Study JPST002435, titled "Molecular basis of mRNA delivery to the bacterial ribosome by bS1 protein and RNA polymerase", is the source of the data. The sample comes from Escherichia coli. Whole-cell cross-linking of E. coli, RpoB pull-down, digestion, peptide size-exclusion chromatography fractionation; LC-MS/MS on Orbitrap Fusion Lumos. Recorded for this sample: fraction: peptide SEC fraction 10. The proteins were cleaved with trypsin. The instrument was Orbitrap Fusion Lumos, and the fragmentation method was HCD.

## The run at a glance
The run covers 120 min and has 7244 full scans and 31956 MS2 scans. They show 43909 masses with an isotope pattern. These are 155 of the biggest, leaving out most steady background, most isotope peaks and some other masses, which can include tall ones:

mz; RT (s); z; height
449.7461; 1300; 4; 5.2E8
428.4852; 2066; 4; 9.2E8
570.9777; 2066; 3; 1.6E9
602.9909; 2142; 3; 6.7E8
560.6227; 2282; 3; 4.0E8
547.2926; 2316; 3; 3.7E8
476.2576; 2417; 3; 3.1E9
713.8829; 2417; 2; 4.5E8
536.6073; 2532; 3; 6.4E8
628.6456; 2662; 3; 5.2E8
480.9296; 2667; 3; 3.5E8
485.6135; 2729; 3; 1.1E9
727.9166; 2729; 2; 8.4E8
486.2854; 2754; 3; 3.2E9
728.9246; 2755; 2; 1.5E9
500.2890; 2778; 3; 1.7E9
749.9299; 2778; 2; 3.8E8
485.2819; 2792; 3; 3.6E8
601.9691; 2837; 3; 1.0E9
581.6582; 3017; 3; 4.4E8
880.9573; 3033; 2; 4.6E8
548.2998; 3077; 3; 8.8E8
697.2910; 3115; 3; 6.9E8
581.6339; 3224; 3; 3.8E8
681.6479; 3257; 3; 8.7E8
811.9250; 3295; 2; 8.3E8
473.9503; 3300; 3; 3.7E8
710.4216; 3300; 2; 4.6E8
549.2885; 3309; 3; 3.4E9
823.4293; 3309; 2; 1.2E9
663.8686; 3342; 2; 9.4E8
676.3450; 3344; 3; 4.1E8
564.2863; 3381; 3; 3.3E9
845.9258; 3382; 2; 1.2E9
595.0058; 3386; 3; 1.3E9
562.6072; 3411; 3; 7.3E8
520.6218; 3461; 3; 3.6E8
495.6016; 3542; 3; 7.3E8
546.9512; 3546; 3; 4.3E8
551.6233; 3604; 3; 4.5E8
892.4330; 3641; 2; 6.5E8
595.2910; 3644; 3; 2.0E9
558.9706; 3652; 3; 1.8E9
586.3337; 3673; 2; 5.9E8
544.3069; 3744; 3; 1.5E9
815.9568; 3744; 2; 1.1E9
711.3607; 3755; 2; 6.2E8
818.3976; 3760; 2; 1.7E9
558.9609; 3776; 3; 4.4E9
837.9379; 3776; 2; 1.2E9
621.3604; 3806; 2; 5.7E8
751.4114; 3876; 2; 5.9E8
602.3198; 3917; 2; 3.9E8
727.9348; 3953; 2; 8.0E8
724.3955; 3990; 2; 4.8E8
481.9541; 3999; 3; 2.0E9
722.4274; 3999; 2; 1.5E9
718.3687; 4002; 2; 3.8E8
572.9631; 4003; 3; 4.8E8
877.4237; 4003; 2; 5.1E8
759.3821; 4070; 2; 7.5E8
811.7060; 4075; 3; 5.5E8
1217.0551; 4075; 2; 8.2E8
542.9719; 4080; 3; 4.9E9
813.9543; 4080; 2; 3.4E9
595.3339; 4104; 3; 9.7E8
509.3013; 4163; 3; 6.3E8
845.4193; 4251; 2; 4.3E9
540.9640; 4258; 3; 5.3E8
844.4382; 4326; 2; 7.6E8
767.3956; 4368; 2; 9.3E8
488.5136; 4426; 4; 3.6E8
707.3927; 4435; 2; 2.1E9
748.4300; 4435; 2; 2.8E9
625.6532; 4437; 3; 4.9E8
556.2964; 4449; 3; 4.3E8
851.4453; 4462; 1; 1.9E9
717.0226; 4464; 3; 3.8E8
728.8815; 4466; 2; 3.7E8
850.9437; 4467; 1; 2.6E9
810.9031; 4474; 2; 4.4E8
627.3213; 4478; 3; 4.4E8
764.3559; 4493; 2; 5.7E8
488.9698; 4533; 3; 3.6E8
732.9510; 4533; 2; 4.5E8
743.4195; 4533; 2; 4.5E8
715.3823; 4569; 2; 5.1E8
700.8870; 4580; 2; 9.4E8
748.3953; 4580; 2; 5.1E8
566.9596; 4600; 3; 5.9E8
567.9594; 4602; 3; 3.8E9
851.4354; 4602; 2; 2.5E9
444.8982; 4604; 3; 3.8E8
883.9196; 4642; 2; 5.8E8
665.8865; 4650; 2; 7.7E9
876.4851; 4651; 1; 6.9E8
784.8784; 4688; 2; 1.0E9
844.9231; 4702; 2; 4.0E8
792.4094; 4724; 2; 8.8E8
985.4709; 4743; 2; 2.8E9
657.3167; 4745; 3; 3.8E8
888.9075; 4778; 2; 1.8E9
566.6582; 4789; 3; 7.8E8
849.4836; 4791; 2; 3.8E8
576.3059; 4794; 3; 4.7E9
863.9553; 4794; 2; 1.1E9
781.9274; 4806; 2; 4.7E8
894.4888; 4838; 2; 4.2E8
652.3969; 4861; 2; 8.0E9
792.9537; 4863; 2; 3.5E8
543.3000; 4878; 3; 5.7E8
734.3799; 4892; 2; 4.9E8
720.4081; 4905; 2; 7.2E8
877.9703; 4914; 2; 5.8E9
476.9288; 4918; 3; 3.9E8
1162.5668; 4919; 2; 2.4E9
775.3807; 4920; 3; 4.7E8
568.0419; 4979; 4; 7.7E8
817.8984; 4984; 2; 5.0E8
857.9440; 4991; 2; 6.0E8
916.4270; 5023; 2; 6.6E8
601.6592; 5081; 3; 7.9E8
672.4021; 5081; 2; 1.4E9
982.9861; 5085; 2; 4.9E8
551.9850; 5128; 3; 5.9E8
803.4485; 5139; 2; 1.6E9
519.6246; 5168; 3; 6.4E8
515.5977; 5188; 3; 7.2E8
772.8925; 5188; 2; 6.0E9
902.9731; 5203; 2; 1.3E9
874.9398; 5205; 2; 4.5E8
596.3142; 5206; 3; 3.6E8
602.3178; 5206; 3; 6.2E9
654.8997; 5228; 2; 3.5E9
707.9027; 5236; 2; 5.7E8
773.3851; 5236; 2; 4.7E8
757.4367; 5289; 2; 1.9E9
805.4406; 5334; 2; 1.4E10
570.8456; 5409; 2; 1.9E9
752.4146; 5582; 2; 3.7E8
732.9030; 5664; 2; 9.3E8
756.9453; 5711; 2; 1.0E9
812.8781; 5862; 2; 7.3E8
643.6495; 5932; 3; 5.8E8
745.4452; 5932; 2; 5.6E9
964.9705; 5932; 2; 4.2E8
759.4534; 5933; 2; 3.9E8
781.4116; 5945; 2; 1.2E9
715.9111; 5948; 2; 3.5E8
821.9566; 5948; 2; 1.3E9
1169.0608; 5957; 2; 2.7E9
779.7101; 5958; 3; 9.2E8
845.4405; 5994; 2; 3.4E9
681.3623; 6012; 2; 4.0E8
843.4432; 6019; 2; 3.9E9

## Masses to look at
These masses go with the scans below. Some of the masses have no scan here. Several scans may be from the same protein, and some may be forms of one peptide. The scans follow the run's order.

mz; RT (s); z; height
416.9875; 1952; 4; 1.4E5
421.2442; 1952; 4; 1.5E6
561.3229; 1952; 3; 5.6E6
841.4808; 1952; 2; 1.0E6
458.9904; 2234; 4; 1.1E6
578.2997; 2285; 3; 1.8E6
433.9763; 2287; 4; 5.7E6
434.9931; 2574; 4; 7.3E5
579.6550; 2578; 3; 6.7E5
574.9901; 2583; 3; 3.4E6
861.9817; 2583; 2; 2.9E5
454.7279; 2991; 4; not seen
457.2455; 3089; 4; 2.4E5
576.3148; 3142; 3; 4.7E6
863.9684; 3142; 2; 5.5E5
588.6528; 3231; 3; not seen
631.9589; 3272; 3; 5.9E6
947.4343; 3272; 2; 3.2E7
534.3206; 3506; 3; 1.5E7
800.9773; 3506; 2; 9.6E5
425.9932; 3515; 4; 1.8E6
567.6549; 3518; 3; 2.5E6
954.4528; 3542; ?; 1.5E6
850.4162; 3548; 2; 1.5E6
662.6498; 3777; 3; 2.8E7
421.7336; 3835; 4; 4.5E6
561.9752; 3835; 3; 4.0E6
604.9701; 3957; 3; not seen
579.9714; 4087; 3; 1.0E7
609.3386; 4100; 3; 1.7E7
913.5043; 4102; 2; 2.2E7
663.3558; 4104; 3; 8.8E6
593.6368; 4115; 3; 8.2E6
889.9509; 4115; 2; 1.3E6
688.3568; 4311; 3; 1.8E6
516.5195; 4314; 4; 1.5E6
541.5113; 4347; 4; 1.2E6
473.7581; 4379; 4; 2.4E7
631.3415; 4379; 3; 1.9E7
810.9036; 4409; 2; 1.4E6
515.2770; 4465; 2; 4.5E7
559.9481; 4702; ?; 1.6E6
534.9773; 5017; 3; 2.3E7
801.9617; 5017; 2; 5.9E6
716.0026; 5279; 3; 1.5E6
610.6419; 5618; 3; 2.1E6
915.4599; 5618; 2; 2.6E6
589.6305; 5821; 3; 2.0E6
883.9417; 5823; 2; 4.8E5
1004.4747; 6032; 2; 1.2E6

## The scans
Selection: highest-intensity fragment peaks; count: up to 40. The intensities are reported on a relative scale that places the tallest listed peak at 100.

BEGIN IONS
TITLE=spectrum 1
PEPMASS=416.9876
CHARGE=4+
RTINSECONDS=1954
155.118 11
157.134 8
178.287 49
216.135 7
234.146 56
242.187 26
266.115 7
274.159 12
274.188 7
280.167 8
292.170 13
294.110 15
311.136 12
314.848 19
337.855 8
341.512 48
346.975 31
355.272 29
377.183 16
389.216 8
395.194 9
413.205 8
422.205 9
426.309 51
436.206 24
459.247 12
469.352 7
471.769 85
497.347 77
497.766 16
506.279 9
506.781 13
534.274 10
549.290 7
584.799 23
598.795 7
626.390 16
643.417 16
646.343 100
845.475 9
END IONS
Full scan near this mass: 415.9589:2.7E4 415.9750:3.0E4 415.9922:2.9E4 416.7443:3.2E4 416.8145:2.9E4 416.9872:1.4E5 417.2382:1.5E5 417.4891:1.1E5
What each peak is: y2 +SK at 234.15, y4 +SD at 436.21, y5 +L at 549.29, y6 +P at 646.34, y8 +AK at 845.48, y9 2+ +P at 471.77, y9 3+ at 314.85, y11 2+ +EN[Ammonia-loss] at 584.80, b2 +KL at 242.19, b3 +I at 355.27, b4 +A at 426.31, b5 +A at 497.35, b6 +E at 626.39, y2-H2O at 216.14, a5 at 469.35, int N[Ammonia-loss]PA at 266.12, int PLSD at 413.21
Plausible peptides:
1. KLIAAEN[Ammonia-loss]PAKPLSDSK [90%]

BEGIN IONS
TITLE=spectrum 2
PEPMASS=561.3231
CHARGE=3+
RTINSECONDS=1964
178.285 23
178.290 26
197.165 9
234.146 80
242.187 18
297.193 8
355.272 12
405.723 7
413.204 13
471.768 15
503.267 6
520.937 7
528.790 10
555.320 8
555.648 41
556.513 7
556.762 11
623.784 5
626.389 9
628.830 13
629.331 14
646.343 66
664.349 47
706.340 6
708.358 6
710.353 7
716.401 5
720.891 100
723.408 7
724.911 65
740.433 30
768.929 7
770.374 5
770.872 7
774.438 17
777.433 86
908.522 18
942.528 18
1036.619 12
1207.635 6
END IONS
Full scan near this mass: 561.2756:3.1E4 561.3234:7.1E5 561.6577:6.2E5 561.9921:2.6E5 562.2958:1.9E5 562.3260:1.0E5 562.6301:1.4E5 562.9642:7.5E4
Compared with scan 1, this peptide measures about 17.03 Da heavier. Recurring here: scan 1's b2, b3, b6, y2, y6 and y9 2+.
What each peak is: y2 +SK at 234.15, y6 at 646.34, y7 +K at 774.44, y9 +PA at 942.53, y9 2+ at 471.77, y10 2+ +N at 528.79, y12 2+ +AE at 628.83, y13 2+ +A at 664.35, y14 2+ +I at 720.89, y15 2+ +L at 777.43, b2 +KL at 242.19, b3 +I at 355.27, b6 +AAE at 626.39, b7 +N at 740.43, b9 +PA at 908.52, b10 +K at 1036.62, b14 2+ at 724.91, b7-NH3 at 723.41, b14-NH3 2+ at 716.40, parent-H2O 3+ at 555.32, parent-NH3 3+ at 555.65, int PAK at 297.19, int PLSD at 413.20, y12 2+ iso1 at 629.33
Plausible peptides:
1. KLIAAENPAKPLSDSK [99%]

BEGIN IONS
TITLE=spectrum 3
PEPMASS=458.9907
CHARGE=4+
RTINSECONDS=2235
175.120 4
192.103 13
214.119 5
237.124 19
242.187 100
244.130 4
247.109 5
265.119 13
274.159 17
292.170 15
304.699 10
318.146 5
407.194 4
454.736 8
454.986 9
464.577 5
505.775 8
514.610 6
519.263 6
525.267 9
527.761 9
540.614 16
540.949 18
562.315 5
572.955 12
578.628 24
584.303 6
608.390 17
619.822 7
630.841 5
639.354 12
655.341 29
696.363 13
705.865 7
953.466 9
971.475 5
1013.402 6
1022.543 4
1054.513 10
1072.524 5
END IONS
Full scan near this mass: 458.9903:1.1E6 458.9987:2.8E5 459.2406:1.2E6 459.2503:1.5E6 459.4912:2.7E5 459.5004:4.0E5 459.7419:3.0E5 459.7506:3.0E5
What each peak is: y5 at 608.39, y5 2+ at 304.70, y10 2+ at 562.32, y11 2+ +H at 630.84, y12 2+ +M at 696.36, y12 3+ at 464.58, y14 3+ +DI at 540.61, y15 3+ +N at 578.63, b2 +VN at 214.12, parent-NH3 4+ at 454.74, parent-NH3 4+ iso1 at 454.99, y14 3+ iso1 at 540.95
Plausible peptides:
1. VNDIMHTGDEIPHVKK [90%]

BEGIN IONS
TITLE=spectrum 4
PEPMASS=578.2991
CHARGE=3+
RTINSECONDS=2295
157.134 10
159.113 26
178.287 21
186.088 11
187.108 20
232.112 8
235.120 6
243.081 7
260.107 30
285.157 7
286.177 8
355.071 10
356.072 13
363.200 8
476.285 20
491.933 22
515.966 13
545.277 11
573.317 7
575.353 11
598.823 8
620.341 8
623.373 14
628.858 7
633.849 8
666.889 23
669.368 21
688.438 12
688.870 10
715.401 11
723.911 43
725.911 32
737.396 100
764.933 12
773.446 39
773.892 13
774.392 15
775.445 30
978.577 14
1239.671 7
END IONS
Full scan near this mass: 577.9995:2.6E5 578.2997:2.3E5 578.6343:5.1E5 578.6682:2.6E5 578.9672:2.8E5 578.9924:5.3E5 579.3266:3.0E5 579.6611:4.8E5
What each peak is: y11 at 1239.67, y11 2+ at 620.34, y12 2+ +H at 688.87, y13 2+ +P at 737.40, y13 3+ at 491.93, y14 3+ +C[Carbamidomethyl] at 545.28, b2 +VC[Carbamidomethyl] at 260.11, a2 at 232.11
Plausible peptides:
1. VC[Carbamidomethyl]PHSFLHGHALVMK [60%]

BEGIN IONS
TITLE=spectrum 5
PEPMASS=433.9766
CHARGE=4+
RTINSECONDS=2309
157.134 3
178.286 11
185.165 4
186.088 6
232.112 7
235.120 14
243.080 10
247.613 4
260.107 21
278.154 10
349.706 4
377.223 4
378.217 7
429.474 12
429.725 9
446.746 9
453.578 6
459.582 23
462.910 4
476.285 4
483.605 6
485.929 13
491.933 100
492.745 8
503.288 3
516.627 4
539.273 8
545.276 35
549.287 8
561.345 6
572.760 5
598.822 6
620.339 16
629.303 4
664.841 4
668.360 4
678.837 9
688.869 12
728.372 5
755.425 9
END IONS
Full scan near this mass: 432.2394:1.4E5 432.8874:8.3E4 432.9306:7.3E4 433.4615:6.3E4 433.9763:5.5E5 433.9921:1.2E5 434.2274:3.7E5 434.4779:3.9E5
What each peak is: y2 +MK at 278.15, y3 +V at 377.22, y5 +AL at 561.35, y6 2+ +H at 349.71, y7 +G at 755.43, y7 2+ at 378.22, y8 2+ +H at 446.75, y9 2+ +L at 503.29, y11 2+ +SF at 620.34, y12 2+ +H at 688.87, y12 3+ at 459.58, y13 3+ +P at 491.93, y14 3+ +C[Carbamidomethyl] at 545.28, b2 +VC[Carbamidomethyl] at 260.11, b4 2+ +PH at 247.61, b12 2+ at 678.84, b13 2+ +V at 728.37, a2 at 232.11, parent-H2O 4+ at 429.47, parent-NH3 4+ at 429.73, int PH at 235.12
Plausible peptides:
1. VC[Carbamidomethyl]PHSFLHGHALVMK [99%]

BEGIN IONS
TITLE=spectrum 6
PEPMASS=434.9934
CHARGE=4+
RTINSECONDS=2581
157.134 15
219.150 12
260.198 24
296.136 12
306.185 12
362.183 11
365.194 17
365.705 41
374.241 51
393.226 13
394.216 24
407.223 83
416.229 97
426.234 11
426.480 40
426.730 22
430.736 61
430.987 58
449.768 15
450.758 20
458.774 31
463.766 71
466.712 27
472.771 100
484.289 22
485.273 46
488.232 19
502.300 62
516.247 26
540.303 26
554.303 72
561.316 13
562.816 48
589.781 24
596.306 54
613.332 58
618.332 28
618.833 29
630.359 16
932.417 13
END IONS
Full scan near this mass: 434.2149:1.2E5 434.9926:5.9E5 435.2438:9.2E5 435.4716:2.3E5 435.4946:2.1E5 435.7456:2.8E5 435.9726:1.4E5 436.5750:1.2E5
What each peak is: y2 +LK at 260.20, y3 +N at 374.24, y4 +Q at 502.30, y5 +Q at 630.36, b3 +TGH at 296.14, b7 2+ at 365.71, b8 2+ +T at 416.23, b9 2+ +L at 472.77, b10 2+ +Y at 554.30, b11 2+ +Q at 618.33, y4-H2O at 484.29, y4-NH3 at 485.27, y5-NH3 at 613.33, b8-H2O 2+ at 407.22, b9-H2O 2+ at 463.77, parent-NH3 4+ at 430.74, parent-NH3 4+ iso1 at 430.99, b11 2+ iso1 at 618.83
Plausible peptides:
1. TGHALLHTLYQQNLK [99%]

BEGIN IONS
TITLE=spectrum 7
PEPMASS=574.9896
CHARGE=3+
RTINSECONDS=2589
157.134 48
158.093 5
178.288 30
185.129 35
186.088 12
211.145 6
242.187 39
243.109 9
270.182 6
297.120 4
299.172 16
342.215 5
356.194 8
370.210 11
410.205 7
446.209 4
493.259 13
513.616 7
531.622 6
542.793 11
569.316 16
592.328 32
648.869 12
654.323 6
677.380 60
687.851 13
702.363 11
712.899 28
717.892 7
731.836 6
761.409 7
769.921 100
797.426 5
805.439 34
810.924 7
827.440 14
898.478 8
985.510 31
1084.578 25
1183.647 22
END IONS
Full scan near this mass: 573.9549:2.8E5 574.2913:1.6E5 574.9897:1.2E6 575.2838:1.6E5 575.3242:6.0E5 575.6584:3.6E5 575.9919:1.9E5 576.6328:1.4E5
What each peak is: y8 at 827.44, y9 +A at 898.48, y10 +S at 985.51, y10 2+ at 493.26, y11 +V at 1084.58, y11 2+ at 542.79, y12 +V at 1183.65, y12 2+ at 592.33, y13 2+ +I at 648.87, y14 2+ +G at 677.38, y15 2+ +A at 712.90, y16 2+ +N at 769.92, y16 3+ at 513.62, y17 2+ +A at 805.44, b2 +LA at 185.13, b3 +N at 299.17, b4 +A at 370.21, y2-H2O at 242.19, y16-NH3 2+ at 761.41, b5-NH3 at 410.21, a2 at 157.13, a4 at 342.22, parent-NH3 3+ at 569.32, int AN-CO at 158.09, int AN at 186.09, int NAG at 243.11, int GIV at 270.18, int NAGI at 356.19
Plausible peptides:
1. LANAGIVVSAGHSNATLK [99%]

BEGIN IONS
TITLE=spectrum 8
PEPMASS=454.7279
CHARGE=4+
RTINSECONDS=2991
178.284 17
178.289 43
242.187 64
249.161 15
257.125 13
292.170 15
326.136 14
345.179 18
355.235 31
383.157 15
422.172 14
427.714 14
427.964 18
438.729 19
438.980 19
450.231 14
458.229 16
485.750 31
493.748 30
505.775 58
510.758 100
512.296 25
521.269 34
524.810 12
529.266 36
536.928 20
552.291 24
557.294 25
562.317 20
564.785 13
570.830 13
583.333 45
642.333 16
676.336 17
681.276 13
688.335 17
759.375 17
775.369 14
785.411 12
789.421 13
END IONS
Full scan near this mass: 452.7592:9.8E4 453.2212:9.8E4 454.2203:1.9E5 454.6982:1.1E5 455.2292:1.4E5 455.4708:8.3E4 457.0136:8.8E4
What each peak is: y4 at 512.30, y5 +A at 583.33, y5 2+ at 292.17, y8 2+ +NAM[Oxidation] at 458.23, y9 2+ +A at 493.75, y10 2+ +A at 529.27, y11 2+ +A at 564.79, b2 +LK at 242.19, b5 +AED at 557.29, b6 +M at 688.34, b7 +A at 759.38, parent-CH4SO 4+ at 438.73, int AAN at 257.13, parent-CH4SO 4+ iso1 at 438.98
Plausible peptides:
1. LKAEDMAAANAM[Oxidation]ASHLR [95%]

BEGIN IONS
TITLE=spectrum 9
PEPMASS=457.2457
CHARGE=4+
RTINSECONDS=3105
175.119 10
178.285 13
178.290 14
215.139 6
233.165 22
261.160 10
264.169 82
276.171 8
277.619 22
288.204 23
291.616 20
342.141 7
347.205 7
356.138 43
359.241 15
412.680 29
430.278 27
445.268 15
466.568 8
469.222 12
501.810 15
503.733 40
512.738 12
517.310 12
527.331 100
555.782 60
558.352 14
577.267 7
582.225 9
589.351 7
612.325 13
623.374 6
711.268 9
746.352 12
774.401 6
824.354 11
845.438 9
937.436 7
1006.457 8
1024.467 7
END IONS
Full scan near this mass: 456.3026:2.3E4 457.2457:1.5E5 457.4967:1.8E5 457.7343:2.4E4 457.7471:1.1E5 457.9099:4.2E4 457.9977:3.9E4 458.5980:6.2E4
What each peak is: y1 +R at 175.12, y2 +I at 288.20, y3 +A at 359.24, y4 +A at 430.28, y5 +P at 527.33, y5 2+ at 264.17, y8 2+ +SFK at 445.27, y9 2+ +L at 501.81, y10 2+ +L at 558.35, b4 at 582.23, b4 2+ at 291.62, b5 +E at 711.27, b5 2+ at 356.14, b6 +L at 824.35, b6 2+ at 412.68, b7 +L at 937.44, b7 2+ at 469.22, b8 +S at 1024.47, b8 2+ at 512.74, b8-H2O at 1006.46, b8-H2O 2+ at 503.73, b9-H2O 2+ at 577.27, int FK at 276.17
Plausible peptides:
1. HFC[Carbamidomethyl]HELLSFKPAAIR [99%]

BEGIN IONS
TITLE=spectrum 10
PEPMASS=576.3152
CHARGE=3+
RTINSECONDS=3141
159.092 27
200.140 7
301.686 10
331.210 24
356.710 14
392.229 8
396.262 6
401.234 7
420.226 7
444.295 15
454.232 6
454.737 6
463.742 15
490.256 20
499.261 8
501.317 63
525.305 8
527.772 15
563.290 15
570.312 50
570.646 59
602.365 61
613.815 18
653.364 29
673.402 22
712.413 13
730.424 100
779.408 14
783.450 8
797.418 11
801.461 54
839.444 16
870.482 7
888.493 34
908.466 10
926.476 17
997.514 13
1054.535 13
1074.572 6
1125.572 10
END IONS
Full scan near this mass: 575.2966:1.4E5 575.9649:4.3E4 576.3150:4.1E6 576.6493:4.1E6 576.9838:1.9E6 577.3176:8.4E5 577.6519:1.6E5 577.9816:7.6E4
What each peak is: y3 +GVR at 331.21, y4 +L at 444.30, y5 +G at 501.32, y6 +T at 602.37, y6 2+ at 301.69, y7 +A at 673.40, y8 +G at 730.42, y9 +A at 801.46, y9 2+ at 401.23, y10 +S at 888.49, y11 +W at 1074.57, b2 +KA at 200.14, b4 +PV at 396.26, b5 +E at 525.31, b6 +Q at 653.36, b7 +W at 839.44, b7 2+ at 420.23, b8 +S at 926.48, b8 2+ at 463.74, b9 +A at 997.51, b9 2+ at 499.26, b10 +G at 1054.54, b10 2+ at 527.77, b11 +A at 1125.57, b11 2+ at 563.29, b12 2+ +T at 613.82, y8-H2O at 712.41, y8-H2O 2+ at 356.71, y9-H2O at 783.45, y9-H2O 2+ at 392.23, y10-H2O at 870.48, b8-H2O at 908.47, b8-H2O 2+ at 454.74, b9-H2O 2+ at 490.26, parent-H2O 3+ at 570.31, int PVEQ at 454.23, imm. W at 159.09, parent-H2O 3+ iso1 at 570.65
Plausible peptides:
1. KAPVEQWSAGATGLGVR [99%]

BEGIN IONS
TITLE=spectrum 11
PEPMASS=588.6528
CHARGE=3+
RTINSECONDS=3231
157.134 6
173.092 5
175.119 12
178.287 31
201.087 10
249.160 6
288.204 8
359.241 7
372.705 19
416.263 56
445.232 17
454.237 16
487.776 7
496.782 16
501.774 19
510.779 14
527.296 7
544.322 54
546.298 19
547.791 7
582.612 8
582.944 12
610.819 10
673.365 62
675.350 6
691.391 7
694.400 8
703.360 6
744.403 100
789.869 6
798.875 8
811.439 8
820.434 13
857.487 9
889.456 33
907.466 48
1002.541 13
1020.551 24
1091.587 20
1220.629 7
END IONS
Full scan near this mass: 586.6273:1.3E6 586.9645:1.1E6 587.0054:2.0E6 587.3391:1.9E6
What each peak is: y1 +R at 175.12, y2 +L at 288.20, y3 +A at 359.24, y4 +G at 416.26, y5 +Q at 544.32, y6 +E at 673.37, y7 +A at 744.40, y7 2+ at 372.71, y8 +I at 857.49, y15 2+ at 811.44, b7 at 691.39, b8 +E at 820.43, b9 +S at 907.47, b9 2+ at 454.24, b10 +I at 1020.55, b10 2+ at 510.78, b11 +A at 1091.59, b11 2+ at 546.30, b12 +E at 1220.63, b12 2+ at 610.82, b14 2+ +QG at 703.36, y5-NH3 at 527.30, b9-H2O at 889.46, b9-H2O 2+ at 445.23, b10-H2O at 1002.54, b10-H2O 2+ at 501.77, int AE-CO at 173.09, int AE at 201.09
Plausible peptides:
1. AAGLHLQESIAEQGALR [99%]

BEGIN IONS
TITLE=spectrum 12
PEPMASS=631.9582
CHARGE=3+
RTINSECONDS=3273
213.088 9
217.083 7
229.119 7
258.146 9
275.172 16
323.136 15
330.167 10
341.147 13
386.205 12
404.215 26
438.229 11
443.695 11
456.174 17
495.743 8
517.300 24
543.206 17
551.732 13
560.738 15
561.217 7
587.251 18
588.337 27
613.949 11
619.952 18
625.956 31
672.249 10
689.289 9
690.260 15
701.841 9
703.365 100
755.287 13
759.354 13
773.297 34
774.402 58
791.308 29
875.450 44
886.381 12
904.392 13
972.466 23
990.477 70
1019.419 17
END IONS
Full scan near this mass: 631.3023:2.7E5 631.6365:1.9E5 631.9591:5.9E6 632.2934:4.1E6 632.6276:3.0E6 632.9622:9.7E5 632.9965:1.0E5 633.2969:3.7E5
What each peak is: y2 +QK at 275.17, y3 +E at 404.22, y4 +L at 517.30, y5 +A at 588.34, y6 +D at 703.37, y7 +A at 774.40, y8 +T at 875.45, y8 2+ at 438.23, y9 +D at 990.48, y9 2+ at 495.74, b5 at 561.22, b6 +E at 690.26, b7 +T at 791.31, b8 +L at 904.39, b9 +D at 1019.42, y2-NH3 at 258.15, y3-H2O at 386.21, y9-H2O at 972.47, y13-H2O 2+ at 701.84, y14-H2O 2+ at 759.35, b2-H2O at 213.09, b3-H2O at 341.15, b4-H2O at 456.17, b5-H2O at 543.21, b6-H2O at 672.25, b7-H2O at 773.30, b8-H2O at 886.38, parent-H2O 3+ at 625.96, int SE at 217.08, int LD at 229.12, int TLD at 330.17
Plausible peptides:
1. ETQDSETLDTADALEQK [99%]

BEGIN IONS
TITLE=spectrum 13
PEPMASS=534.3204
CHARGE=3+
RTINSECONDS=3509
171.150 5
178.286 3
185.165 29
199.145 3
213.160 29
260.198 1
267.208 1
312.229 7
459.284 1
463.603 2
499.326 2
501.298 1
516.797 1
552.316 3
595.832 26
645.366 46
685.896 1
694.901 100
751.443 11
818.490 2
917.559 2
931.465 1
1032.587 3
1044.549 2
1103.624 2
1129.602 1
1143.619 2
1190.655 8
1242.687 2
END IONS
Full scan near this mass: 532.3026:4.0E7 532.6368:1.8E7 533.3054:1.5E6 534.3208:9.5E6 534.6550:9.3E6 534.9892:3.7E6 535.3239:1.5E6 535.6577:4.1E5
What each peak is: y2 +IK at 260.20, y5 +PAA at 499.33, y7 +YR at 818.49, y8 +V at 917.56, y8 2+ at 459.28, y9 +D at 1032.59, y9 2+ at 516.80, y10 +A at 1103.62, y10 2+ at 552.32, y11 +S at 1190.66, y11 2+ at 595.83, y12 2+ +V at 645.37, y13 2+ +V at 694.90, y13 3+ at 463.60, y14 2+ +L at 751.44, y14 3+ at 501.30, b2 +VL at 213.16, b3 +V at 312.23, y13-H2O 2+ at 685.90, a2 at 185.17, int VV-CO at 171.15, int VV at 199.15
Plausible peptides:
1. VLVVSADVYRPAAIK [99%]

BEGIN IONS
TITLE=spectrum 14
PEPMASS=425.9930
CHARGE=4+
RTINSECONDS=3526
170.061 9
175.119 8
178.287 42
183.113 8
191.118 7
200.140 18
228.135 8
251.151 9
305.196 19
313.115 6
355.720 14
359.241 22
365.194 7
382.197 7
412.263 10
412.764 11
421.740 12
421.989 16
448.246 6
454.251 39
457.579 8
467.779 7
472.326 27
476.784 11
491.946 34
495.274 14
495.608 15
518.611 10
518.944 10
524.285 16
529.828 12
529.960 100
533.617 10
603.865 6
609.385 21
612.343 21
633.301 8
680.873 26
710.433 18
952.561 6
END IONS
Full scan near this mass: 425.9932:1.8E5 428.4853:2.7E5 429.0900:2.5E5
What each peak is: y1 +R at 175.12, y3 +AI at 359.24, y4 +L at 472.33, y5 +H at 609.39, y5 2+ at 305.20, y6 +T at 710.43, y6 2+ at 355.72, y7 2+ +L at 412.26, y8 +E at 952.56, y8 2+ at 476.78, y11 2+ +GDV at 612.34, y12 2+ +H at 680.87, y12 3+ at 454.25, y13 3+ +I at 491.95, y14 3+ +N at 529.96, b2 +LN at 228.14, b12 3+ at 448.25, y8-H2O 2+ at 467.78, b6-NH3 at 633.30, a2 at 200.14, parent-NH3 4+ at 421.74, int IH at 251.15, int NIH at 365.19, parent-NH3 4+ iso1 at 421.99
Plausible peptides:
1. LNIHGDVELTHLAIR [99%]

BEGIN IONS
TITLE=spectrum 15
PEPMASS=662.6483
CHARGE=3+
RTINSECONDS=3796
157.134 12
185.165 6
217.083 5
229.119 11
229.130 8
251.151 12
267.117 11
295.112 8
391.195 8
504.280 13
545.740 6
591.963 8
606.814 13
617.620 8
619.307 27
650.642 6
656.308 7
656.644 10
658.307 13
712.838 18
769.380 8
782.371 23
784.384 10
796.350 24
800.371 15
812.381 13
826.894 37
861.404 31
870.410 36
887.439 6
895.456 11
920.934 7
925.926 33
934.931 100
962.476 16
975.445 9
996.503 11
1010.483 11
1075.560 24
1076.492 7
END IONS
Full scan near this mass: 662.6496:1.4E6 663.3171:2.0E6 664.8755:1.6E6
What each peak is: b2 +YM at 295.11, b12 2+ at 712.84, b13 2+ +I at 769.38, b14 2+ +D at 826.89, b15 2+ +S at 870.41, b16 2+ +E at 934.93, y2-H2O at 229.12, b15-H2O 2+ at 861.40, b16-H2O 2+ at 925.93, a2 at 267.12, parent-H2O 3+ at 656.64, int SE at 217.08
Plausible peptides:
1. YMVETIAHHQVDIDSEV [90%]

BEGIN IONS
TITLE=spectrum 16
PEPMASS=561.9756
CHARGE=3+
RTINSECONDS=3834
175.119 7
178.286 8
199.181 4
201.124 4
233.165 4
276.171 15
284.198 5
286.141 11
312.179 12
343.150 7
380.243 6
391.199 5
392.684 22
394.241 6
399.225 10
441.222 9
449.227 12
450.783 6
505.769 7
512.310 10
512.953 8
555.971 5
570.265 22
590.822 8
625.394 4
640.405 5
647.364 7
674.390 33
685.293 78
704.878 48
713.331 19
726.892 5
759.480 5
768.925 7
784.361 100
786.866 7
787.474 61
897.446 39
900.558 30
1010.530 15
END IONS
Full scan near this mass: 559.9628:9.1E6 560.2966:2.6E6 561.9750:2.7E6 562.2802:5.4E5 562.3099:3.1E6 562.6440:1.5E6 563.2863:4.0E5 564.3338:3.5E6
What each peak is: y1 +R at 175.12, y2 +H at 312.18, y3 +E at 441.22, y4 +E at 570.27, y5 +D at 685.29, y5 2+ at 343.15, y6 +V at 784.36, y6 2+ at 392.68, y7 +I at 897.45, y7 2+ at 449.23, y8 +L at 1010.53, y8 2+ at 505.77, y10 2+ +GL at 590.82, y11 2+ +L at 647.36, y12 2+ +D at 704.88, y13 2+ +K at 768.93, y13 3+ at 512.95, b2 +FK at 276.17, b3 +D at 391.20, b6 +LGL at 674.39, b7 +L at 787.47, b7 2+ at 394.24, b8 +I at 900.56, b8 2+ at 450.78, a7 at 759.48, parent-H2O 3+ at 555.97, int LGL at 284.20, int DLG at 286.14, int DLGL at 399.23
Plausible peptides:
1. FKDLGLLIVDEEHR [99%]

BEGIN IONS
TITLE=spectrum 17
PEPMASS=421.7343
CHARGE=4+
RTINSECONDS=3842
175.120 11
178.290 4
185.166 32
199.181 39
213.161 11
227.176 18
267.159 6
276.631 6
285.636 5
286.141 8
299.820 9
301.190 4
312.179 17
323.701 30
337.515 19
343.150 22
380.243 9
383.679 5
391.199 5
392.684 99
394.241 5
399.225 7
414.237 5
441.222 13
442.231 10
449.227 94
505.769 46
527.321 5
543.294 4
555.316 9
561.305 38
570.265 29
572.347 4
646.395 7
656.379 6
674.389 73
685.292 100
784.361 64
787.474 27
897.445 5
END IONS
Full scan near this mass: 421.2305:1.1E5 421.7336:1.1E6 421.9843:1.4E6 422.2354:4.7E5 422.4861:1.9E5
The same neutral mass as scan 16, at another charge and at about the same time. Recurring here: scan 16's y4, y5, y5 2+, y6, y6 2+, y7, y7 2+ and y8 2+.
What each peak is: y1 +R at 175.12, y2 +H at 312.18, y3 +E at 441.22, y4 +E at 570.27, y4 2+ at 285.64, y5 +D at 685.29, y5 2+ at 343.15, y6 +V at 784.36, y6 2+ at 392.68, y7 +I at 897.45, y7 2+ at 449.23, y7 3+ at 299.82, y8 2+ +L at 505.77, y8 3+ at 337.52, b3 +FKD at 391.20, b5 +LG at 561.31, b6 +L at 674.39, b7 +L at 787.47, b7 2+ at 394.24, y4-H2O 2+ at 276.63, y6-H2O 2+ at 383.68, b5-H2O at 543.29, b6-H2O at 656.38, a6 at 646.40, int IV-CO at 185.17, int LL-CO at 199.18, int IV at 213.16, int LL at 227.18, int DLG at 286.14, int DLGL at 399.23, int KDLG at 414.24
Plausible peptides:
1. FKDLGLLIVDEEHR [99%]

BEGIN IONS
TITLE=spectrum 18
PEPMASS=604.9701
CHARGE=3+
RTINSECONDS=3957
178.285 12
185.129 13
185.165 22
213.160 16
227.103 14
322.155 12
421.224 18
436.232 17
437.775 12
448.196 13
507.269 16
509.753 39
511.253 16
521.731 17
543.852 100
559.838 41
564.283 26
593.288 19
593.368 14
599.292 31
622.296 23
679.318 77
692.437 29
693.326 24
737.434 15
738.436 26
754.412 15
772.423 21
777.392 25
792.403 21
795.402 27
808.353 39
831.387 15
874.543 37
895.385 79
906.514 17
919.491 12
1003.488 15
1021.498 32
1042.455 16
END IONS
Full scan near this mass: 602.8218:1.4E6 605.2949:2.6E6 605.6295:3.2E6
What each peak is: y4 at 436.23, y5 +A at 507.27, y6 +D at 622.30, y7 +G at 679.32, y8 +I at 792.40, y10 2+ +PE at 509.75, b7 at 795.40, b9 +PE at 1021.50, b9 2+ at 511.25, b7-H2O at 777.39, b9-H2O at 1003.49, parent-NH3 3+ at 599.29
Plausible peptides:
1. ELTNHSLPEIGDAFGGR [90%]

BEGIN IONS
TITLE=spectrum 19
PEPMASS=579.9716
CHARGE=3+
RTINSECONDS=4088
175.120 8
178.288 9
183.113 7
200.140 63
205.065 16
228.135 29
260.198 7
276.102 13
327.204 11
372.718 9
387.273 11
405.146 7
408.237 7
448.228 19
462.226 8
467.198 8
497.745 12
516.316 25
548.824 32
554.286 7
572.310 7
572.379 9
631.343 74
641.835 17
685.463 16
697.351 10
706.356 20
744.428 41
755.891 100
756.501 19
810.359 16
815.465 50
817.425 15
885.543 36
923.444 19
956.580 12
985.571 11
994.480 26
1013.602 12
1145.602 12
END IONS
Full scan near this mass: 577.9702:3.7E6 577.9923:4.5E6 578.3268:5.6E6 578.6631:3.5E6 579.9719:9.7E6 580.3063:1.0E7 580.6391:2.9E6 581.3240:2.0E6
What each peak is: y1 +R at 175.12, y3 +VL at 387.27, y4 +E at 516.32, y5 +D at 631.34, y6 +L at 744.43, y6 2+ at 372.72, y7 +A at 815.47, y7 2+ at 408.24, y9 +GI at 985.57, y10 +C[Carbamidomethyl] at 1145.60, y11 2+ +H at 641.84, y12 2+ +E at 706.36, y13 2+ +V at 755.89, b2 +NL at 228.14, b3 +V at 327.20, b7 at 810.36, b8 +I at 923.44, b8 2+ at 462.23, b9 +A at 994.48, b9 2+ at 497.75, b10 2+ +L at 554.29, y12-H2O 2+ at 697.35, a2 at 200.14
Plausible peptides:
1. NLVEHC[Carbamidomethyl]GIALDEVLR [99%]

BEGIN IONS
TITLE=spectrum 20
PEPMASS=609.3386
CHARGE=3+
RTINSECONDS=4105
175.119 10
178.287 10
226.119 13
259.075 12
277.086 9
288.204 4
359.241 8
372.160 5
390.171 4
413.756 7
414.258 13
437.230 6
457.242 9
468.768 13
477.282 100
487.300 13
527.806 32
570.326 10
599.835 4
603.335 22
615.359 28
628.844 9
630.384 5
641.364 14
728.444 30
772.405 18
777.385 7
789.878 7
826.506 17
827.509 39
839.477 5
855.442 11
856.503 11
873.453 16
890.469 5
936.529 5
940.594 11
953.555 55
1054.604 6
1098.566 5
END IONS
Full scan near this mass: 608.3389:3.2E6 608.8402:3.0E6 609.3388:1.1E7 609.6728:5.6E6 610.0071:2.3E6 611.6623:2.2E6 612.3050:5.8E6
What each peak is: y1 +R at 175.12, y2 +I at 288.20, y3 +A at 359.24, y4 +Q at 487.30, y5 +Q at 615.36, y6 +L at 728.44, y7 +Q at 856.50, y8 +P at 953.56, y8 2+ at 477.28, y9 +T at 1054.60, y9 2+ at 527.81, y11 2+ +AM at 628.84, b4 at 457.24, b5 +L at 570.33, b6 +A at 641.36, b7 +M at 772.41, b8 +T at 873.45, b10 +PQ at 1098.57, y7-NH3 at 839.48, y8-NH3 at 936.53, y8-NH3 2+ at 468.77, b8-H2O at 855.44, parent-H2O 3+ at 603.34, int PQ at 226.12
Plausible peptides:
1. LSQQLAMTPQLQQAIR [99%]

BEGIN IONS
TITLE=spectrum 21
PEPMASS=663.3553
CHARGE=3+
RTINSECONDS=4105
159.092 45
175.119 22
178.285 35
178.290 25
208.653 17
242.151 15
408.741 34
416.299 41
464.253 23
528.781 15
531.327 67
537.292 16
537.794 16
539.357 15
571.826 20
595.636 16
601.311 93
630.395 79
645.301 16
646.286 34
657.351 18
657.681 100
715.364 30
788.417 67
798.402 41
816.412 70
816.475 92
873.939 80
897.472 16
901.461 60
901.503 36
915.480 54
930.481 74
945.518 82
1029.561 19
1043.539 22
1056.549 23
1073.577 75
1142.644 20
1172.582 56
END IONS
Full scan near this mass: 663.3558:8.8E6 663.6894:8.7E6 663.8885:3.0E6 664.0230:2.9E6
What each peak is: y1 +R at 175.12, y3 +KI at 416.30, y3 2+ at 208.65, y4 +D at 531.33, y5 +V at 630.40, y6 +W at 816.48, y6 2+ at 408.74, y7 +E at 945.52, y8 +Q at 1073.58, y8 2+ at 537.29, y14 2+ at 873.94, y15 2+ +L at 930.48, b6 at 715.36, b7 +T at 816.41, b8 +V at 915.48, b9 +Q at 1043.54, b10 +E at 1172.58, y7-H2O 2+ at 464.25, y8-NH3 at 1056.55, y8-NH3 2+ at 528.78, b7-H2O at 798.40, b8-H2O at 897.47, a7 at 788.42, parent-H2O 3+ at 657.35, parent-NH3 3+ at 657.68, imm. W at 159.09, y8 2+ iso1 at 537.79
Plausible peptides:
1. KLNTEETVQEWVDKIR [99%]

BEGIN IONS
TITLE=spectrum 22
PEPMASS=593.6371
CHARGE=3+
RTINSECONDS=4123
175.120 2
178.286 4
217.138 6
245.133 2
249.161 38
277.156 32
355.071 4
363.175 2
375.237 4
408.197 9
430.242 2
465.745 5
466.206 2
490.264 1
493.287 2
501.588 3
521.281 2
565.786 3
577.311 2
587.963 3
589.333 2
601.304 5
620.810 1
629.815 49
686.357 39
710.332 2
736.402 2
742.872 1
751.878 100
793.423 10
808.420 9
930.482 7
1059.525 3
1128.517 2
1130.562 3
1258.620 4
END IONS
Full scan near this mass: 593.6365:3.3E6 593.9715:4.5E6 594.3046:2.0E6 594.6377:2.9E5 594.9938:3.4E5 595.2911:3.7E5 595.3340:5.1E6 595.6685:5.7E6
What each peak is: y1 +R at 175.12, y3 +TV at 375.24, y4 +D at 490.26, y5 +V at 589.33, y6 +F at 736.40, y7 +G at 793.42, y8 +H at 930.48, y8 2+ at 465.75, y9 +E at 1059.53, y10 +A at 1130.56, y10 2+ at 565.79, y11 2+ +A at 601.30, y12 +G at 1258.62, y12 2+ at 629.82, y13 2+ +I at 686.36, y14 2+ +M at 751.88, y14 3+ at 501.59, y15 2+ +L at 808.42, b2 +YL at 277.16, b3 +M at 408.20, b4 +I at 521.28, y12-H2O 2+ at 620.81, y14-H2O 2+ at 742.87, a2 at 249.16, a4 at 493.29, parent-NH3 3+ at 587.96, int LM-CO at 217.14, int LM at 245.13
Plausible peptides:
1. YLMIGAAEHGFVDTVR [99%]

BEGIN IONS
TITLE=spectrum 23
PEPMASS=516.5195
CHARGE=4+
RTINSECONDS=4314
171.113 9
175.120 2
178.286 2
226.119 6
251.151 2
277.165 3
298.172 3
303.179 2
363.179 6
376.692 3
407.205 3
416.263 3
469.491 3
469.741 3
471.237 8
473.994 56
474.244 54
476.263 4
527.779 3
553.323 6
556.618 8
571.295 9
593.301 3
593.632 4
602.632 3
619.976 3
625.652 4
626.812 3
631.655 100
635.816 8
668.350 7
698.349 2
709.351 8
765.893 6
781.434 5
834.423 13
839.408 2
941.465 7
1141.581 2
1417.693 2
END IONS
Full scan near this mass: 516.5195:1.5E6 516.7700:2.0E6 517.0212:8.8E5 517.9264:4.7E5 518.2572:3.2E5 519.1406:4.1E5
What each peak is: y1 +R at 175.12, y2 +Q at 303.18, y3 +L at 416.26, y4 +H at 553.32, y4 2+ at 277.17, y5 +D at 668.35, y6 +I at 781.43, y7 +C[Carbamidomethyl] at 941.47, y7 2+ at 471.24, y8 2+ +L at 527.78, y9 +S at 1141.58, y9 2+ at 571.30, y10 2+ +E at 635.82, y11 +F at 1417.69, y11 2+ at 709.35, y12 2+ +L at 765.89, y13 2+ +H at 834.42, y13 3+ at 556.62, y15 3+ +PQ at 631.66, y15 4+ at 473.99, b2 +GL at 171.11, y10-H2O 2+ at 626.81, int PQ at 226.12, int HL at 251.15, int PQH at 363.18, int LPQH at 476.26, y15 4+ iso1 at 474.24
Plausible peptides:
1. GLPQHLFESLC[Carbamidomethyl]IDHLQR [99%]

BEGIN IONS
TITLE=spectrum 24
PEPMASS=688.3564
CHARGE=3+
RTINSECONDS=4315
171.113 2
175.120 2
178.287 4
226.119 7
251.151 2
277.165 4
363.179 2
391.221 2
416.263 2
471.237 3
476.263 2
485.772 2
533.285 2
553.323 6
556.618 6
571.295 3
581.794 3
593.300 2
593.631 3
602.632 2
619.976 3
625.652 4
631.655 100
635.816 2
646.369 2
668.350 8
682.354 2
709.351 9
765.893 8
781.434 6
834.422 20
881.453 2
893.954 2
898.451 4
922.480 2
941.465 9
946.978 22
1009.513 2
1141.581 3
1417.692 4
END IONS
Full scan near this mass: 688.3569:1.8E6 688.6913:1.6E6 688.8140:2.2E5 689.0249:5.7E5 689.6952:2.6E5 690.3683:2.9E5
The same neutral mass as scan 23, in a different charge state and at about the same time. Recurring here: that scan's y9, y9 2+, y10 2+, y11, y11 2+, y12 2+, y13 2+ and y15 3+.
What each peak is: y1 +R at 175.12, y3 +LQ at 416.26, y4 +H at 553.32, y4 2+ at 277.17, y5 +D at 668.35, y6 +I at 781.43, y6 2+ at 391.22, y7 +C[Carbamidomethyl] at 941.47, y7 2+ at 471.24, y9 +SL at 1141.58, y9 2+ at 571.30, y10 2+ +E at 635.82, y11 +F at 1417.69, y11 2+ at 709.35, y12 2+ +L at 765.89, y13 2+ +H at 834.42, y14 2+ +Q at 898.45, y15 2+ +P at 946.98, y15 3+ at 631.66, b2 +GL at 171.11, b5 +PQH at 533.29, b6 +L at 646.37, b8 +FE at 922.48, b9 +S at 1009.51, parent-H2O 3+ at 682.35, int PQ at 226.12, int HL at 251.15, int PQH at 363.18, int LPQH at 476.26
Plausible peptides:
1. GLPQHLFESLC[Carbamidomethyl]IDHLQR [99%]

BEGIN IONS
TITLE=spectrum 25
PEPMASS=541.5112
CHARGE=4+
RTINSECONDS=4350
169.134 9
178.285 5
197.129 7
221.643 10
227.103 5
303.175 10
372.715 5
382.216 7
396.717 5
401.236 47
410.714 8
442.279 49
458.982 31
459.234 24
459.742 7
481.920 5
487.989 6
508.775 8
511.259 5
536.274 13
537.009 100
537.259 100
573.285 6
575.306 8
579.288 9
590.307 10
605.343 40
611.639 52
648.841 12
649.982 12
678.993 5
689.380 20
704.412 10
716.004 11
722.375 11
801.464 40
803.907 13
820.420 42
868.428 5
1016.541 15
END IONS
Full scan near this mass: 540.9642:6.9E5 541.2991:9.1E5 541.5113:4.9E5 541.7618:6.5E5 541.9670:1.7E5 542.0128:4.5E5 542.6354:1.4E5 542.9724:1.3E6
What each peak is: y6 2+ at 382.22, y8 2+ +EE at 511.26, y9 2+ +K at 575.31, y10 2+ +F at 648.84, y11 2+ +F at 722.38, y11 3+ at 481.92, y12 2+ +Y at 803.91, y12 3+ at 536.27, y13 2+ +E at 868.43, y13 3+ at 579.29, y14 3+ +P at 611.64, y14 4+ at 458.98, y15 3+ +D at 649.98, y16 3+ +S at 678.99, parent-H2O 4+ at 537.01, parent-NH3 4+ at 537.26, int PE at 227.10, y14 4+ iso1 at 459.23
Plausible peptides:
1. QSDPEYFFKEEDRLFGR [99%]
Probable co-eluting peptide: FPHPPLMPVYPVAR/3 at m/z 540.96, with y4 at 442.28, y5 at 605.34, b6 at 689.38, y6 at 704.41, y7 at 801.46, b7 at 820.42, b9 at 1016.54

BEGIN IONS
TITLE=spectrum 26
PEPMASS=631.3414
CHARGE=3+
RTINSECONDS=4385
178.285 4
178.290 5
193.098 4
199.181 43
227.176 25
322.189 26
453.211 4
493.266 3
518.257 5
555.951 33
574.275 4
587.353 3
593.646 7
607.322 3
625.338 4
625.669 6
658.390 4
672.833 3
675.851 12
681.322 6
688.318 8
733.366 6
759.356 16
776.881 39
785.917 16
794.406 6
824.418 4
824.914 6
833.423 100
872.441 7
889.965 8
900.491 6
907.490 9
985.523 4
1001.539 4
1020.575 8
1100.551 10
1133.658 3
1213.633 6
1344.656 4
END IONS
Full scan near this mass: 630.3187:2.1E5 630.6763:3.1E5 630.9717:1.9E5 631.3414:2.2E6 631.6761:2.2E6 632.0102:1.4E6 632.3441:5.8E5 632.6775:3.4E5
What each peak is: y2 +FR at 322.19, y4 +HD at 574.28, y5 +N at 688.32, y6 +A at 759.36, y7 +L at 872.44, y8 +L at 985.52, y8 2+ at 493.27, y9 +D at 1100.55, y10 +L at 1213.63, y10 2+ at 607.32, y11 2+ +H at 675.85, y12 2+ +D at 733.37, y13 2+ +S at 776.88, y13 3+ at 518.26, y14 2+ +I at 833.42, y14 3+ at 555.95, y15 2+ +I at 889.97, y15 3+ at 593.65, b2 +LI at 227.18, b8 at 907.49, b9 +L at 1020.58, b10 +L at 1133.66, b14 2+ at 785.92, y14-H2O 2+ at 824.42, y14-NH3 2+ at 824.91, a2 at 199.18, parent-H2O 3+ at 625.34, parent-NH3 3+ at 625.67, int ISDH at 453.21
Plausible peptides:
1. LIISDHLDLLANHDFR [99%]

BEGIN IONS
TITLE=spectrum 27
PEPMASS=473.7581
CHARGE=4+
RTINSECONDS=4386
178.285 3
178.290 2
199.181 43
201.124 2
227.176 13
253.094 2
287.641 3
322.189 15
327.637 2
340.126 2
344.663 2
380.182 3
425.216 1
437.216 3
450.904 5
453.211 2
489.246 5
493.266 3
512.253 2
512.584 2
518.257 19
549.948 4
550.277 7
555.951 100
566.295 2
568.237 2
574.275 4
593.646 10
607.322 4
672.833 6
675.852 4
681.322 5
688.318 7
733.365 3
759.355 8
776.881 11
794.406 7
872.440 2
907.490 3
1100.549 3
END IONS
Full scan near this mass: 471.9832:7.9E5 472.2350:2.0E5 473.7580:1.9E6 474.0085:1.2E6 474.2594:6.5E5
The same neutral mass as scan 26, at another charge and at about the same time. The peaks in common include scan 26's y9, y10 2+, y11 2+, y12 2+, y13 2+, y13 3+, y14 3+ and y15 3+.
What each peak is: y2 +FR at 322.19, y3 +D at 437.22, y4 +H at 574.28, y4 2+ at 287.64, y5 +N at 688.32, y5 2+ at 344.66, y6 +A at 759.36, y6 2+ at 380.18, y7 +L at 872.44, y8 2+ +L at 493.27, y9 +D at 1100.55, y10 2+ +L at 607.32, y11 2+ +H at 675.85, y11 3+ at 450.90, y12 2+ +D at 733.37, y12 3+ at 489.25, y13 2+ +S at 776.88, y13 3+ at 518.26, y14 3+ +I at 555.95, y15 3+ +I at 593.65, b2 +LI at 227.18, b8 at 907.49, a2 at 199.18, int IS at 201.12, int DH at 253.09, int SDH at 340.13, int ISDH at 453.21
Plausible peptides:
1. LIISDHLDLLANHDFR [99%]

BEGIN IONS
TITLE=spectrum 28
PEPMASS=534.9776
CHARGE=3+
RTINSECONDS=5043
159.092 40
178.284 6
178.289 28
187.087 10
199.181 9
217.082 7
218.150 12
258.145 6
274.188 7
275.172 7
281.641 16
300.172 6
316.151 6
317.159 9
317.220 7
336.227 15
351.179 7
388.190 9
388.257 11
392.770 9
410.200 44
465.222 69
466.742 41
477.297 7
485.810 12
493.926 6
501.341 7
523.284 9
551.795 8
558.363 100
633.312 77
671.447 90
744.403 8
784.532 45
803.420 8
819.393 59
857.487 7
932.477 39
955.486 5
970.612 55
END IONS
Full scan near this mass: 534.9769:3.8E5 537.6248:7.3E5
What each peak is: y2 +QK at 275.17, y3 +L at 388.26, y4 +L at 501.34, y5 +G at 558.36, y6 +I at 671.45, y6 2+ at 336.23, y7 +L at 784.53, y7 2+ at 392.77, y8 +W at 970.61, y8 2+ at 485.81, b3 +NHV at 351.18, b4 +N at 465.22, b5 2+ +P at 281.64, b6 +A at 633.31, b6 2+ at 317.16, b7 +W at 819.39, b7 2+ at 410.20, b8 +L at 932.48, b8 2+ at 466.74, b9 2+ +I at 523.28, b10 2+ +G at 551.80, y2-NH3 at 258.15, y8-NH3 2+ at 477.30, int WL at 300.17, imm. W at 159.09
Plausible peptides:
1. NHVNPAWLIGLLQK [99%]

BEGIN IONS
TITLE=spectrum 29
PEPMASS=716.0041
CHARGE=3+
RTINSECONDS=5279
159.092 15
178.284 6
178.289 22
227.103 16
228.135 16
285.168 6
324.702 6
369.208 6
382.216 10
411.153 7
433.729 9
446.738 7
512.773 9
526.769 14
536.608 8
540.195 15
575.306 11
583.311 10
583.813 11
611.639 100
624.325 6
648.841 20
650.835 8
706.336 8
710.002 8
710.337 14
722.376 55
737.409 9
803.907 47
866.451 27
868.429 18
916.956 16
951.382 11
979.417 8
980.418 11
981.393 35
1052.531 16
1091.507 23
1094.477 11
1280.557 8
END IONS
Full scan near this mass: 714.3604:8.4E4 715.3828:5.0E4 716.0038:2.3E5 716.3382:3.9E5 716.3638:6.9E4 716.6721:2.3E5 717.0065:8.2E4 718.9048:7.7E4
Compared with scan 25, the neutral mass is about 17.03 Da lighter. The peaks in common include scan 25's y6 2+, y9 2+, y10 2+, y11 2+, y12 2+, y13 2+ and y14 3+.
What each peak is: y5 2+ at 324.70, y6 2+ +D at 382.22, y7 2+ +E at 446.74, y9 2+ +KE at 575.31, y10 2+ +F at 648.84, y11 2+ +F at 722.38, y12 2+ +Y at 803.91, y13 2+ +E at 868.43, y14 2+ +P at 916.96, y14 3+ at 611.64, b4 at 411.15, b5 +E at 540.20, parent-H2O 3+ at 710.00, parent-H2O 3+ iso1 at 710.34
Plausible peptides:
1. [Gln->pyro-Glu]-QSDPEYFFKEEDRLFGR [99%]

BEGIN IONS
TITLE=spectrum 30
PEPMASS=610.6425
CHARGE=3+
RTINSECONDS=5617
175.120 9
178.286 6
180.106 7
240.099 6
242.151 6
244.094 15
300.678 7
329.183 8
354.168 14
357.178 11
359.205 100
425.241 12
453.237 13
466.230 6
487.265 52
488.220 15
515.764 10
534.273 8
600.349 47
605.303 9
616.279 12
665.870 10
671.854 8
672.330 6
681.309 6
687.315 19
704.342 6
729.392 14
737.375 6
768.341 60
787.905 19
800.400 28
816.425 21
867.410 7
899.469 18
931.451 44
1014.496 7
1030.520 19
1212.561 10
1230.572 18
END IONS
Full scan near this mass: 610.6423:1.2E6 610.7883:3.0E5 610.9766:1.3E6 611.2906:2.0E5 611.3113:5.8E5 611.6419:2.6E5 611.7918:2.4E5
What each peak is: y1 +R at 175.12, y3 +PS at 359.21, y3 2+ at 180.11, y4 +Q at 487.27, y5 +L at 600.35, y5 2+ at 300.68, y6 +E at 729.39, y7 +S at 816.43, y8 +D at 931.45, y8 2+ at 466.23, y9 +V at 1030.52, y9 2+ at 515.76, y12 2+ +QAL at 671.85, y13 2+ +M at 737.38, b3 +GAD at 244.09, b4 +L at 357.18, b5 +M at 488.22, b6 +Q at 616.28, b7 +A at 687.32, b8 +L at 800.40, b9 +V at 899.47, b10 +D at 1014.50, b12 +SE at 1230.57, b12-H2O at 1212.56, a4 at 329.18, int LQ at 242.15
Plausible peptides:
1. GADLMQALVDSELQPSR [99%]

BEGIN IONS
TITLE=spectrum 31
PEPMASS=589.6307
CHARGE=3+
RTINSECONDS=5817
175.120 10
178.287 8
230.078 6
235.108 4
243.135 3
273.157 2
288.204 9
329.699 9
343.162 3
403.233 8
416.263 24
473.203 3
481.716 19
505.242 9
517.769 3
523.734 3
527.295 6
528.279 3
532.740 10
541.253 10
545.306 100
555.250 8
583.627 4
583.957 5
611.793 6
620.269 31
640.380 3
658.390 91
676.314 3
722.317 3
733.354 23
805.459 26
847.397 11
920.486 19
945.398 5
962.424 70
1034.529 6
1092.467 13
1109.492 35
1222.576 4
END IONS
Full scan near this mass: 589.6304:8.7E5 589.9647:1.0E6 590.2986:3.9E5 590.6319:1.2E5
What each peak is: y1 +R at 175.12, y2 +L at 288.20, y3 +Q at 416.26, y4 +E at 545.31, y4 2+ at 273.16, y5 +L at 658.39, y5 2+ at 329.70, y6 +F at 805.46, y6 2+ at 403.23, y7 +D at 920.49, y8 +N at 1034.53, y8 2+ at 517.77, b5 at 505.24, b6 +D at 620.27, b7 +L at 733.35, b8 +N at 847.40, b9 +D at 962.42, b9 2+ at 481.72, b10 +F at 1109.49, b10 2+ at 555.25, b11 +L at 1222.58, b11 2+ at 611.79, b12 2+ +E at 676.31, y4-H2O at 527.30, y4-NH3 at 528.28, y5-H2O at 640.38, b9-NH3 at 945.40, b9-NH3 2+ at 473.20, b10-NH3 at 1092.47, parent-H2O 3+ at 583.63, parent-NH3 3+ at 583.96, int ND at 230.08, int LE at 243.14, int DLN at 343.16
Plausible peptides:
1. KGDGFDLNDFLEQLR [99%]

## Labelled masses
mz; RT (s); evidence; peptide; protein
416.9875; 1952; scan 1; KLIAAEN[Ammonia-loss]PAKPLSDSK; rpoN
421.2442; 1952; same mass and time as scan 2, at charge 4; KLIAAENPAKPLSDSK; rpoN
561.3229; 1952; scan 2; KLIAAENPAKPLSDSK; rpoN
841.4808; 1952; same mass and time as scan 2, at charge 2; KLIAAENPAKPLSDSK; rpoN
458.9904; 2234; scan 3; VNDIMHTGDEIPHVKK; kdsD
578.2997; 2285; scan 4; VC[Carbamidomethyl]PHSFLHGHALVMK (uncertain); mfd, if the peptide is right
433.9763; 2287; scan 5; VC[Carbamidomethyl]PHSFLHGHALVMK; mfd
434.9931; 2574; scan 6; TGHALLHTLYQQNLK; sdhA
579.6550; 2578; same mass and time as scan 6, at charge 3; TGHALLHTLYQQNLK; sdhA
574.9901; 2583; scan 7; LANAGIVVSAGHSNATLK; nagA
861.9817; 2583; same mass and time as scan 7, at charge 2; LANAGIVVSAGHSNATLK; nagA
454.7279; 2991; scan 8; LKAEDMAAANAM[Oxidation]ASHLR; cysS
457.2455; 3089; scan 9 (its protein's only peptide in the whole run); HFC[Carbamidomethyl]HELLSFKPAAIR; thiM (rests on one peptide)
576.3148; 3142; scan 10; KAPVEQWSAGATGLGVR; pepB
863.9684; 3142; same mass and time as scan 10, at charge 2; KAPVEQWSAGATGLGVR; pepB
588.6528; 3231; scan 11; AAGLHLQESIAEQGALR; sdhA
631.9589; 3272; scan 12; ETQDSETLDTADALEQK; rpoN
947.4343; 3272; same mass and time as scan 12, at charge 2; ETQDSETLDTADALEQK; rpoN
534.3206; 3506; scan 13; VLVVSADVYRPAAIK; ffh
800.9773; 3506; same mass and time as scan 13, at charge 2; VLVVSADVYRPAAIK; ffh
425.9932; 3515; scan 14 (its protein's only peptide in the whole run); LNIHGDVELTHLAIR; uvrY (rests on one peptide)
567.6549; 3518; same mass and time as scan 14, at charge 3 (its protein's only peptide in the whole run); LNIHGDVELTHLAIR; uvrY (rests on one peptide)
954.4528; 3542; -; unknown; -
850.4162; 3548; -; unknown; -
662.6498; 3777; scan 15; YMVETIAHHQVDIDSEV; gamW
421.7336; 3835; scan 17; FKDLGLLIVDEEHR; mfd
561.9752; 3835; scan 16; FKDLGLLIVDEEHR; mfd
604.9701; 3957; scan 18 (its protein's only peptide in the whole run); ELTNHSLPEIGDAFGGR; dnaA (rests on one peptide)
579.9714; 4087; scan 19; NLVEHC[Carbamidomethyl]GIALDEVLR; nagA
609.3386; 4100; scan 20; LSQQLAMTPQLQQAIR; rpoN
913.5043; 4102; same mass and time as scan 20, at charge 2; LSQQLAMTPQLQQAIR; rpoN
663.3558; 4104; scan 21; KLNTEETVQEWVDKIR; tyrS
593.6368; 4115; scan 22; YLMIGAAEHGFVDTVR; mfd
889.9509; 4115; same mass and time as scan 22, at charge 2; YLMIGAAEHGFVDTVR; mfd
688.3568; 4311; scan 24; GLPQHLFESLC[Carbamidomethyl]IDHLQR; gamW
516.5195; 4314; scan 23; GLPQHLFESLC[Carbamidomethyl]IDHLQR; gamW
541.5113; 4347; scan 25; QSDPEYFFKEEDRLFGR; tyrS
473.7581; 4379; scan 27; LIISDHLDLLANHDFR; rpoN
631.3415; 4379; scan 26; LIISDHLDLLANHDFR; rpoN
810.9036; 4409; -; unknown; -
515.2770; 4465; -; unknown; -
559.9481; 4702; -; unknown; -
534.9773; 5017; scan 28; NHVNPAWLIGLLQK; mfd
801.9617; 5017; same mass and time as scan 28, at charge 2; NHVNPAWLIGLLQK; mfd
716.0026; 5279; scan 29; [Gln->pyro-Glu]-QSDPEYFFKEEDRLFGR; tyrS
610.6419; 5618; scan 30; GADLMQALVDSELQPSR; tyrS
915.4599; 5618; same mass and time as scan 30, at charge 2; GADLMQALVDSELQPSR; tyrS
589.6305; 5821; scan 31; KGDGFDLNDFLEQLR; ffh
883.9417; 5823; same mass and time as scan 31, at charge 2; KGDGFDLNDFLEQLR; ffh
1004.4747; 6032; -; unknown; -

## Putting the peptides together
- Scans 1, 2, 12, 20, 26 and 27: 4 peptides of RNA polymerase sigma-54 factor (rpoN, P24255). These scans cover residues 9-24, 60-76, 218-233 and 426-441 of its 477 residues.
- Scans 5, 16, 17, 22 and 28: 4 peptides of Transcription-repair-coupling factor (mfd, P30958). These scans cover residues 117-131, 424-439, 720-733 and 1093-1106 of its 1148 residues. Scan 4 may belong here too.
- Scans 6 and 11: 2 peptides of Succinate dehydrogenase flavoprotein subunit (sdhA, P0AC43). These scans cover residues 141-155 and 414-430 of its 588 residues.
- Scans 7 and 19: 2 peptides of N-acetylglucosamine-6-phosphate deacetylase (nagA, P0AF19). These scans cover residues 184-201 and 319-333 of its 382 residues.
- Scans 13 and 31: 2 peptides of Signal recognition particle protein (ffh, P0AGD9). These scans cover residues 132-146 and 325-339 of its 453 residues.
- Scans 15, 23 and 24: 2 peptides of Host-nuclease inhibitor protein Gam of bacteriphage BP-933W (gamW, A0A6M7H0U4). These scans cover residues 38-54 and 82-98 of its 98 residues.
- Scans 21, 25, 29 and 30: 3 peptides of Tyrosine--tRNA ligase (tyrS, P0AGK0). These scans cover residues 90-105, 356-372 and 391-407 of its 424 residues.